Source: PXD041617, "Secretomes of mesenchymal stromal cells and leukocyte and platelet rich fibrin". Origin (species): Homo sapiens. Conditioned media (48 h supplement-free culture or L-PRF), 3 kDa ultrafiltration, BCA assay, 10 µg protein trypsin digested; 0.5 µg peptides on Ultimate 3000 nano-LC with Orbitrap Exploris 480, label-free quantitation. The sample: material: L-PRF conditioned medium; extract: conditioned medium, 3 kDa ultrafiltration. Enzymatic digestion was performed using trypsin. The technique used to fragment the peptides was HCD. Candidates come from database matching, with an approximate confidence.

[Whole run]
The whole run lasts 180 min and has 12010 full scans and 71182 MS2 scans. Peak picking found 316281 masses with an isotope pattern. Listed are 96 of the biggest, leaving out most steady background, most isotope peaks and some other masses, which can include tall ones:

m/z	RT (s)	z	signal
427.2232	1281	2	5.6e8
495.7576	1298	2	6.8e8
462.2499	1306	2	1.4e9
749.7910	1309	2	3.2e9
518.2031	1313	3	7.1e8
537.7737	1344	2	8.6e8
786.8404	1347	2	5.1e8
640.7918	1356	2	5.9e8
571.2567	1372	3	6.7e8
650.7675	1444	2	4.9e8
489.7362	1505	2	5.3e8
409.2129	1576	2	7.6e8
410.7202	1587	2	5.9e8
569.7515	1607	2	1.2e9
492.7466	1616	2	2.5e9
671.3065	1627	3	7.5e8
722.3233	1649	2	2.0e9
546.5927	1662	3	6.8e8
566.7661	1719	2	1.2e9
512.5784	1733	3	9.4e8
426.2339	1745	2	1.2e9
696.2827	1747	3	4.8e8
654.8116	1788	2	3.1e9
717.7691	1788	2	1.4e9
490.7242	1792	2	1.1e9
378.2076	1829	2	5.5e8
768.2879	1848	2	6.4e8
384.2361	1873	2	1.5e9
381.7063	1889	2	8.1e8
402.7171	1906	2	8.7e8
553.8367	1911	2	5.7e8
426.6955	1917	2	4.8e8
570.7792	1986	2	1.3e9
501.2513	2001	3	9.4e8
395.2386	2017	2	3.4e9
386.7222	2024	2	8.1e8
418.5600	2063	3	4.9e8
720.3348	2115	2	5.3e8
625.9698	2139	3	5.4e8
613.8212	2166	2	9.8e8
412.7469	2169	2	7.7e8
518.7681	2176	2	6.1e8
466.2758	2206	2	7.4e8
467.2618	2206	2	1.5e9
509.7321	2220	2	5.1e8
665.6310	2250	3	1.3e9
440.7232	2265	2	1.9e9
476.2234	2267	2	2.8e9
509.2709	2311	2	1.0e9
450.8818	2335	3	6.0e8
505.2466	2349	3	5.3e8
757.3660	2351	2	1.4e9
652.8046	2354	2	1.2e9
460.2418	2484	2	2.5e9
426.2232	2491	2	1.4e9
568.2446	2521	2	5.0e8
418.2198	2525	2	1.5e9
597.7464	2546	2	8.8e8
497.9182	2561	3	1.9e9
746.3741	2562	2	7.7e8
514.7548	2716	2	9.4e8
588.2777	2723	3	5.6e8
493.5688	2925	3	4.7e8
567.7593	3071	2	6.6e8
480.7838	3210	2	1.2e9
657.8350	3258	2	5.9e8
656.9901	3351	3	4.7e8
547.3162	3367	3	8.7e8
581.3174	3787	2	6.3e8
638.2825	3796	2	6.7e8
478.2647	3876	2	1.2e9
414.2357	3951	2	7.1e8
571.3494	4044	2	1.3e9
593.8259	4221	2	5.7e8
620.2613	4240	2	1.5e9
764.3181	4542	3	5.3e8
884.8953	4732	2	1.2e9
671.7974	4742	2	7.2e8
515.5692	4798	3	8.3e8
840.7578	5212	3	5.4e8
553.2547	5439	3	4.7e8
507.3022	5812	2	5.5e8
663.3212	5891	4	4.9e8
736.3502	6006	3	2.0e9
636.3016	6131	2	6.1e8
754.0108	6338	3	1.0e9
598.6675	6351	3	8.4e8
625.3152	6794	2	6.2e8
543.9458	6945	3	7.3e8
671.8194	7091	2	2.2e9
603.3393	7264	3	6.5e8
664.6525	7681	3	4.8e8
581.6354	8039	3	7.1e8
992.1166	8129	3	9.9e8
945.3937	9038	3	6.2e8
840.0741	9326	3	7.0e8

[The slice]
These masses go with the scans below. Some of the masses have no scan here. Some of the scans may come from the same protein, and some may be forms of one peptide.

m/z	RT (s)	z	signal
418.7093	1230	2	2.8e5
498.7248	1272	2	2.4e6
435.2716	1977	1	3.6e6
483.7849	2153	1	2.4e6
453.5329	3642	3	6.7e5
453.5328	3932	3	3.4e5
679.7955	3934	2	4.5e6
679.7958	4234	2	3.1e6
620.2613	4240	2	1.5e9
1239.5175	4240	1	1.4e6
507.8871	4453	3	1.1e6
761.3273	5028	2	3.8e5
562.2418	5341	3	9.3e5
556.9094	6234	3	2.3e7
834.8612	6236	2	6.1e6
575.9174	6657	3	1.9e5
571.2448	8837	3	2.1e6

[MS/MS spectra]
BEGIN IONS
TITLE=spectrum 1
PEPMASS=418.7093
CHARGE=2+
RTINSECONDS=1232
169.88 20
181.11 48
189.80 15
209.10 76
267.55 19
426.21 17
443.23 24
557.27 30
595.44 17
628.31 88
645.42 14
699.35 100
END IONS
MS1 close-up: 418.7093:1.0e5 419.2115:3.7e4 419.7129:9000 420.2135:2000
Interpretation: HAANPNGR
Estimated probability: 0.99
Annotation:
y_4 443.23
y_5 557.27
y_6 628.31
y_7 699.35
b_2 209.10
y_4-NH3 426.21
a_2 181.11

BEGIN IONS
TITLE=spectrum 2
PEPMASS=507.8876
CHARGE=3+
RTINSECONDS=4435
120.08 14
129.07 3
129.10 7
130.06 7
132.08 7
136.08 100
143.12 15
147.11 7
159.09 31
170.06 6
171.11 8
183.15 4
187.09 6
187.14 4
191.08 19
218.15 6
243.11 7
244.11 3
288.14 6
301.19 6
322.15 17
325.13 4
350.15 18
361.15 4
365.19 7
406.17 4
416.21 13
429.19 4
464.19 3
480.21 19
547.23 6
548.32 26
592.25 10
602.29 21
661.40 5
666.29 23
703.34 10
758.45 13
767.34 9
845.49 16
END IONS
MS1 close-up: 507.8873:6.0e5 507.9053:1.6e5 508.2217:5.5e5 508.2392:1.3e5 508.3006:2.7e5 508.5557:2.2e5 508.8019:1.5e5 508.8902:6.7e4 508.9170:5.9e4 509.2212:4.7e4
Interpretation: YWGGQYTWDM[Oxidation]AK
Estimated probability: 0.99
Annotation:
y_1 147.11
y_2 218.15
y_3 365.19
y_4 480.21
y_5 666.29
y_6 767.34
b_2 350.15
b_4 464.19
b_5 592.25
y_1-H2O 129.10
y_3-CH4SO 301.19
y_4-CH4SO 416.21
y_5-CH4SO 602.29
y_5-NH3 2+ 325.13
y_6-CH4SO 703.34
a_2 322.15
internal GGQ 243.11
internal WG 244.11
internal TW 288.14
internal GGQY 406.17
internal WGGQ 429.19
Y immonium 136.08
W immonium 159.09

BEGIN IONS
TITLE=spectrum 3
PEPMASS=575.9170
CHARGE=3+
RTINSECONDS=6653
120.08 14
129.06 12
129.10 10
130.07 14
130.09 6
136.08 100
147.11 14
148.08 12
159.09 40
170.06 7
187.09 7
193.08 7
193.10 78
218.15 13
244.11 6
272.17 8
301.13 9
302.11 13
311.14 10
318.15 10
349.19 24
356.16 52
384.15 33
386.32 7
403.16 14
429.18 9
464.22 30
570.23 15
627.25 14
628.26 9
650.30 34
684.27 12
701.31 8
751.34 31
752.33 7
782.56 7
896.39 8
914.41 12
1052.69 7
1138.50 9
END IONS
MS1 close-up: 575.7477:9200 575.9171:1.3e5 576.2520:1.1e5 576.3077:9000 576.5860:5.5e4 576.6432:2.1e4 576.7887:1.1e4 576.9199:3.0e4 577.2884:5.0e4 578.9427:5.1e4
Interpretation: [Carbamidomethyl]-YYWGGQYTWDMAK
Estimated probability: 0.75
Close rivals: none of these - 0.25
Annotation:
y_1 147.11
y_2 218.15
y_3 349.19
y_4 464.22
y_5 650.30
y_6 751.34
y_7 914.41
b_2 384.15
b_3 570.23
b_4 627.25
b_5 684.27
y_1-H2O 129.10
y_1-NH3 130.09
y_7-H2O 896.39
y_10-H2O 1138.50
a_1 193.10
a_2 356.16
internal WG 244.11
internal WGG 301.13
internal WD 302.11
internal TWD 403.16
internal WGGQ 429.18
Y immonium 136.08
W immonium 159.09

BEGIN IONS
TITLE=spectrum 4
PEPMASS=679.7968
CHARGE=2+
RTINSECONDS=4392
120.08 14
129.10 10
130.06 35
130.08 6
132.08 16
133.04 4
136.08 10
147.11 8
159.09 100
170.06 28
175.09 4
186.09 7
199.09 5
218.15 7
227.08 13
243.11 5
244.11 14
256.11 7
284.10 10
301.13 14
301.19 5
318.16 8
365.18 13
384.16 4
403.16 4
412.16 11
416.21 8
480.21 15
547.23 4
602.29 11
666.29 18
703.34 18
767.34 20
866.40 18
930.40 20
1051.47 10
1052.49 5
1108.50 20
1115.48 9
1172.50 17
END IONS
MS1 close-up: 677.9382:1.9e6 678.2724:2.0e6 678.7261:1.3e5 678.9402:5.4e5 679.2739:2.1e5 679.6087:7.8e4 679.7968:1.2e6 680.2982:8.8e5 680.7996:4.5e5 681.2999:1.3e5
Compared with scan 2, the neutral mass is about 163.06 Da lighter. Shared peaks include scan 2's y_1, y_2, y_3, y_4, y_5 and y_6. Shifted by that mass: scan 2's b_4 to 301.13 (b_3 here).
Interpretation: WGGQYTWDM[Oxidation]AK
Estimated probability: 0.99
Annotation:
y_1 147.11
y_2 218.15
y_3 365.18
y_4 480.21
y_5 666.29
y_6 767.34
y_7 930.40
y_9 1115.48
y_10 1172.50
b_2 244.11
b_3 301.13
y_1-H2O 129.10
y_1-NH3 130.08
y_3-CH4SO 301.19
y_4-CH4SO 416.21
y_5-CH4SO 602.29
y_6-CH4SO 703.34
y_7-CH4SO 866.40
y_10-CH4SO 1108.50
b_4-NH3 412.16
internal GQ 186.09
internal GGQ 243.11
internal TWD 403.16
Y immonium 136.08
W immonium 159.09

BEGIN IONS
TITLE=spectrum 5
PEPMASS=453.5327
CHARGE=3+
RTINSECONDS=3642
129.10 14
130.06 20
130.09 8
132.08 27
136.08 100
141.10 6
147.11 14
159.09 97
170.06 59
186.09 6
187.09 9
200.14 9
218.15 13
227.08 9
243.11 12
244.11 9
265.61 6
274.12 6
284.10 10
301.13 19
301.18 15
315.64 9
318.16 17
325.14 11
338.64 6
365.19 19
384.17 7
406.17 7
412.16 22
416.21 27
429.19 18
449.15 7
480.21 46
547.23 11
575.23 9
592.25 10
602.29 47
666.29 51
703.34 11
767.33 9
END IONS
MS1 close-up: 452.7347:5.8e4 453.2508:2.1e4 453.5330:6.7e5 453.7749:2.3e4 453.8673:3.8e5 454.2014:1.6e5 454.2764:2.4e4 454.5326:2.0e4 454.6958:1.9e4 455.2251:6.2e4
The same neutral mass as scan 4, in a different charge state, but 13 min earlier. The peaks in common include scan 4's b_2, b_3, y_1, y_2, y_3, y_4, y_5 and y_6.
Interpretation: WGGQYTWDM[Oxidation]AK
Estimated probability: 0.99
Annotation:
y_1 147.11
y_2 218.15
y_3 365.19
y_4 480.21
y_5 666.29
y_6 767.33
y_6 2+ 384.17
b_2 244.11
b_3 301.13
b_4 429.19
b_5 592.25
y_1-H2O 129.10
y_1-NH3 130.09
y_2-H2O 200.14
y_3-CH4SO 301.18
y_4-CH4SO 416.21
y_5-CH4SO 602.29
y_5-NH3 2+ 325.14
y_6-CH4SO 703.34
b_4-NH3 412.16
b_5-NH3 575.23
internal GQ 186.09
internal GGQ 243.11
internal GGQY 406.17
internal WDM[Oxidation] 449.15
Y immonium 136.08
W immonium 159.09

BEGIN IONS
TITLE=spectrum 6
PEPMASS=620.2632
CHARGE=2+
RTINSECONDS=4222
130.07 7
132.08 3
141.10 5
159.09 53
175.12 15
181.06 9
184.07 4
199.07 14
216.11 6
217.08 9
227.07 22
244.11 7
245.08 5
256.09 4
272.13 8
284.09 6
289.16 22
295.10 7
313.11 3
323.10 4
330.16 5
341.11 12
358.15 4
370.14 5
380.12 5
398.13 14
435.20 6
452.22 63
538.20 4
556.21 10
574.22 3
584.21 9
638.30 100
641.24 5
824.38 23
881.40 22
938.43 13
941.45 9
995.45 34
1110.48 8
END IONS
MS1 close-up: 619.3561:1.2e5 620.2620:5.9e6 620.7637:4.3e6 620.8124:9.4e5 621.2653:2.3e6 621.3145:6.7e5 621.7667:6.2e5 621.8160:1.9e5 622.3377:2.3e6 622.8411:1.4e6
Interpretation: EDGGGWWYNR
Estimated probability: 0.99
Annotation:
y_1 175.12
y_2 289.16
y_3 452.22
y_4 638.30
y_5 824.38
y_6 881.40
y_7 938.43
y_8 995.45
y_9 1110.48
b_2 245.08
y_2-NH3 272.13
y_3-NH3 435.20
b_2-H2O 227.07
b_3-H2O 284.09
b_4-H2O 341.11
b_5-H2O 398.13
b_6-H2O 584.21
a_2 217.08
internal GW-CO 216.11
internal GW 244.11
internal GGGW 358.15
W immonium 159.09

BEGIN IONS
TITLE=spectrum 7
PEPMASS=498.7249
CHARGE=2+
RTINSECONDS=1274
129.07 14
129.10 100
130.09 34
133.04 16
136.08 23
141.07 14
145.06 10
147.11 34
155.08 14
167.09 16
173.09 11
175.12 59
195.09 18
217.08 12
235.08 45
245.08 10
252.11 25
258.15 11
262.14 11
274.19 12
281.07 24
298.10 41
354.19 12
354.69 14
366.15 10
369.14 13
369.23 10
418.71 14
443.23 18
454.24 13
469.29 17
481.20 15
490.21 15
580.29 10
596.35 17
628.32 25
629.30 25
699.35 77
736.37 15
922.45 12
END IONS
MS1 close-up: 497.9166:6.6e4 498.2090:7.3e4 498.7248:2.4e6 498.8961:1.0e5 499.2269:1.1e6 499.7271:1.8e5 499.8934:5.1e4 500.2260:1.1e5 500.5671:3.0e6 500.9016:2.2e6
Relative to scan 1, the neutral mass is about 160.03 Da heavier. The peaks in common include scan 1's y_4, y_6 and y_7. Shifted by that mass: scan 1's b_2 to 369.14 (b_3 here).
Interpretation: C[Carbamidomethyl]HAANPNGR
Estimated probability: 0.85
Close rivals: none of these - 0.15
Annotation:
y_1 175.12
y_4 443.23
y_6 628.32
y_7 699.35
y_8 2+ 418.71
b_2 298.10
b_3 369.14
a_1 133.04
prec-NH3 2+ 490.21

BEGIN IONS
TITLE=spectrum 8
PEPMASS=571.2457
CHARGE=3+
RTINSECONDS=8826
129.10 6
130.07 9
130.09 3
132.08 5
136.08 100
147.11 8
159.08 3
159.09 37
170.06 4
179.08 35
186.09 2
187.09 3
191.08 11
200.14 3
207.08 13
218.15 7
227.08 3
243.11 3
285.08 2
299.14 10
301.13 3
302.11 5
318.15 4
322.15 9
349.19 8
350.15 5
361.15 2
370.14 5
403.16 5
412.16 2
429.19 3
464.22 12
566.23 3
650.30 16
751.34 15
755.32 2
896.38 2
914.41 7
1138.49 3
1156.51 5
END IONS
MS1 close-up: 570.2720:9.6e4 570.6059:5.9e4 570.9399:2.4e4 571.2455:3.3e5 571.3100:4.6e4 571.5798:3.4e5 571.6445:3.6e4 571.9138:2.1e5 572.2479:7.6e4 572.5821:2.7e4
Interpretation: [Carbamyl]-YYWGGQYTWDMAK
Estimated probability: 0.85
Close rivals: none of these - 0.15
Annotation:
y_1 147.11
y_2 218.15
y_3 349.19
y_4 464.22
y_5 650.30
y_6 751.34
y_7 914.41
y_10 1156.51
b_1 207.08
b_2 370.14
y_1-H2O 129.10
y_1-NH3 130.09
y_2-H2O 200.14
a_1 179.08
internal GQ 186.09
internal GGQ 243.11
internal WGG 301.13
internal WD 302.11
internal YW-CO 322.15
internal YW 350.15
internal TWD 403.16
internal WGGQ 429.19
internal YTWD 566.23
Y immonium 136.08
W immonium 159.09

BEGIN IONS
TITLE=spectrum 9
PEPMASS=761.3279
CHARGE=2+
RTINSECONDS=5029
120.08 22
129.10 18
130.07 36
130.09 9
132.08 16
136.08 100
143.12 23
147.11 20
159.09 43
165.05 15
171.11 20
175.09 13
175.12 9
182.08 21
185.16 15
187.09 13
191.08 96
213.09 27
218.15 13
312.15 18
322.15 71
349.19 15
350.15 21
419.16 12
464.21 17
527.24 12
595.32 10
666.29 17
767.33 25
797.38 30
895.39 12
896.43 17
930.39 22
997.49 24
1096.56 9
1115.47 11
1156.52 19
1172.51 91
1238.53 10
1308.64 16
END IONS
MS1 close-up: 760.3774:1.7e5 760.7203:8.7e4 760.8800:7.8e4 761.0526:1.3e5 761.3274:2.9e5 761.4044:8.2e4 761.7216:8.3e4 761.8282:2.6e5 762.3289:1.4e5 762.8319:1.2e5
The same neutral mass as scan 2, in a different charge state, but 10 min later. A modification may sit on another residue here, which would move the fragments between the two sites. The peaks in common include scan 2's b_2, y_1, y_2, y_5 and y_6.
Interpretation: YWGGQYTW[Oxidation]DMAK
Estimated probability: 0.99
Annotation:
y_1 147.11
y_2 218.15
y_3 349.19
y_4 464.21
y_5 666.29
y_6 767.33
y_7 930.39
y_9 1115.47
y_10 1172.51
b_2 350.15
y_1-H2O 129.10
y_1-NH3 130.09
a_2 322.15
internal TW[Oxidation]D 419.16
Y immonium 136.08
W immonium 159.09

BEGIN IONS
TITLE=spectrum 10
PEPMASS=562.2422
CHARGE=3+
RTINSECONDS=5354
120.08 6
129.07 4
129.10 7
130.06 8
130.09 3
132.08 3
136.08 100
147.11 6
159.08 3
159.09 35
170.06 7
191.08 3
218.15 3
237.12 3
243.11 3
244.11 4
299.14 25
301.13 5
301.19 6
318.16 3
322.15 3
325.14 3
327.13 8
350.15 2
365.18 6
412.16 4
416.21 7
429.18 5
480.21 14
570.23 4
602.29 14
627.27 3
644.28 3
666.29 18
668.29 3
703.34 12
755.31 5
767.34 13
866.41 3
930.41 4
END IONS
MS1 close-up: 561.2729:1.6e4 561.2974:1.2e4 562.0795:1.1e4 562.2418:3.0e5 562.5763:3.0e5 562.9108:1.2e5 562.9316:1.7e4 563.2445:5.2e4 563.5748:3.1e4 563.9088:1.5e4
Compared with scan 9, the neutral mass is about 163.06 Da heavier. The peaks in common include that scan's y_1, y_2, y_5, y_6 and y_7.
Interpretation: YYWGGQYTWDM[Oxidation]AK
Estimated probability: 0.99
Annotation:
y_1 147.11
y_2 218.15
y_3 365.18
y_4 480.21
y_5 666.29
y_6 767.34
y_7 930.41
b_2 327.13
b_4 570.23
b_5 627.27
b_6 755.31
y_1-H2O 129.10
y_1-NH3 130.09
y_3-CH4SO 301.19
y_4-CH4SO 416.21
y_5-CH4SO 602.29
y_5-NH3 2+ 325.14
y_6-CH4SO 703.34
y_7-CH4SO 866.41
a_2 299.14
internal GGQ 243.11
internal WG 244.11
internal WGG 301.13
internal YW-CO 322.15
internal YW 350.15
internal WGGQ 429.18
Y immonium 136.08
W immonium 159.09

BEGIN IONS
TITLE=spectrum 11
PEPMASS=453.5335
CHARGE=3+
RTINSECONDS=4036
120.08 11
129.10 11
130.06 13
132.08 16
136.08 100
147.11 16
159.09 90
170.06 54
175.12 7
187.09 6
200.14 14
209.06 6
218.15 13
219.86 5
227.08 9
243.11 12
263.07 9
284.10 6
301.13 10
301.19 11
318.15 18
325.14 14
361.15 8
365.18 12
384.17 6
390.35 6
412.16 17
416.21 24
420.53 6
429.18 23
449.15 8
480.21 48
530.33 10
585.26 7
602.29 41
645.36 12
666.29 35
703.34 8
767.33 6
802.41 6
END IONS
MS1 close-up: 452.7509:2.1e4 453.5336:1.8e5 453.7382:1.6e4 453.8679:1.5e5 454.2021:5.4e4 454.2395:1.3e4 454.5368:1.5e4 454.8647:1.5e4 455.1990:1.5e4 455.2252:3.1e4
Same neutral mass as scan 4, at another charge, but 6 min earlier. Recurring here: that scan's b_3, y_1, y_2, y_3, y_4 and y_5.
Interpretation: WGGQYTWDM[Oxidation]AK
Estimated probability: 0.99
Annotation:
y_1 147.11
y_2 218.15
y_3 365.18
y_4 480.21
y_5 666.29
b_3 301.13
b_4 429.18
y_1-H2O 129.10
y_2-H2O 200.14
y_3-CH4SO 301.19
y_4-CH4SO 416.21
y_5-CH4SO 602.29
y_5-NH3 2+ 325.14
y_6-CH4SO 703.34
b_4-NH3 412.16
internal GGQ 243.11
internal DM[Oxidation] 263.07
internal WDM[Oxidation] 449.15
Y immonium 136.08
W immonium 159.09

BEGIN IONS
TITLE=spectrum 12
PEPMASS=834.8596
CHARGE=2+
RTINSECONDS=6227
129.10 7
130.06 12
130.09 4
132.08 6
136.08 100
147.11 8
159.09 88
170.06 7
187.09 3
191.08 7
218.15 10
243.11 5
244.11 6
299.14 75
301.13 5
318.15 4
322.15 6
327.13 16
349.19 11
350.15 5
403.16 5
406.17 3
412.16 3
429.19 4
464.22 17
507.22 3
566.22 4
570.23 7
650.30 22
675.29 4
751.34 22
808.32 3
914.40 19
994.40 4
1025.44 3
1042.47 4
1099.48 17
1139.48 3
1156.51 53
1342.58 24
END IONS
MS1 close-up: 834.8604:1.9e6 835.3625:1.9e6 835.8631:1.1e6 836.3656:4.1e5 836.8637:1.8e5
Compared with scan 10, the neutral mass is about 16.00 Da lighter. Recurring here: that scan's b_2, b_4, y_1 and y_2. Moved by the same mass: that scan's y_3 to 349.19, y_4 to 464.22, y_5 to 650.30, y_6 to 751.34, y_7 to 914.40.
Interpretation: YYWGGQYTWDMAK
Estimated probability: 0.99
Annotation:
y_1 147.11
y_2 218.15
y_3 349.19
y_4 464.22
y_5 650.30
y_6 751.34
y_7 914.40
y_8 1042.47
y_9 1099.48
y_10 1156.51
y_11 1342.58
b_2 327.13
b_4 570.23
y_1-H2O 129.10
y_1-NH3 130.09
y_8-NH3 1025.44
y_10-NH3 1139.48
a_2 299.14
internal GGQ 243.11
internal WG 244.11
internal WGG 301.13
internal YW-CO 322.15
internal YW 350.15
internal TWD 403.16
internal GGQY 406.17
internal WGGQ 429.19
internal YTWD 566.22
Y immonium 136.08
W immonium 159.09

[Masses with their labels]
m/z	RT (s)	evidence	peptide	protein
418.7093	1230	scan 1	HAANPNGR	FGB
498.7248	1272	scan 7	C[Carbamidomethyl]HAANPNGR	FGB
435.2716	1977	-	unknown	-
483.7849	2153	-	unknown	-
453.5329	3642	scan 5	WGGQYTWDM[Oxidation]AK	FGB
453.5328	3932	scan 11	WGGQYTWDM[Oxidation]AK	FGB
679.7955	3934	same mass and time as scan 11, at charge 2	WGGQYTWDM[Oxidation]AK	FGB
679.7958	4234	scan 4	WGGQYTWDM[Oxidation]AK	FGB
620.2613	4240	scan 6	EDGGGWWYNR	FGB
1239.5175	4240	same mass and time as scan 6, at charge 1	EDGGGWWYNR	FGB
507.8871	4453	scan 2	YWGGQYTWDM[Oxidation]AK	FGB
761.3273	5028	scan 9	YWGGQYTW[Oxidation]DMAK	FGB
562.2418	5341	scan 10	YYWGGQYTWDM[Oxidation]AK	FGB
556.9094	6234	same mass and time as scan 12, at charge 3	YYWGGQYTWDMAK	FGB
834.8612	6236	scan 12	YYWGGQYTWDMAK	FGB
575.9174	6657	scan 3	[Carbamidomethyl]-YYWGGQYTWDMAK (uncertain)	FGB, if the peptide is right
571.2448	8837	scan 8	[Carbamyl]-YYWGGQYTWDMAK	FGB

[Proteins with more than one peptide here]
- Scans 1, 2, 4, 5, 6, 7, 8, 9, 10, 11 and 12: 6 peptides of Fibrinogen beta chain (FGB, P02675). These scans cover residues 427-458 of its 491 residues. Scan 3 may belong here too.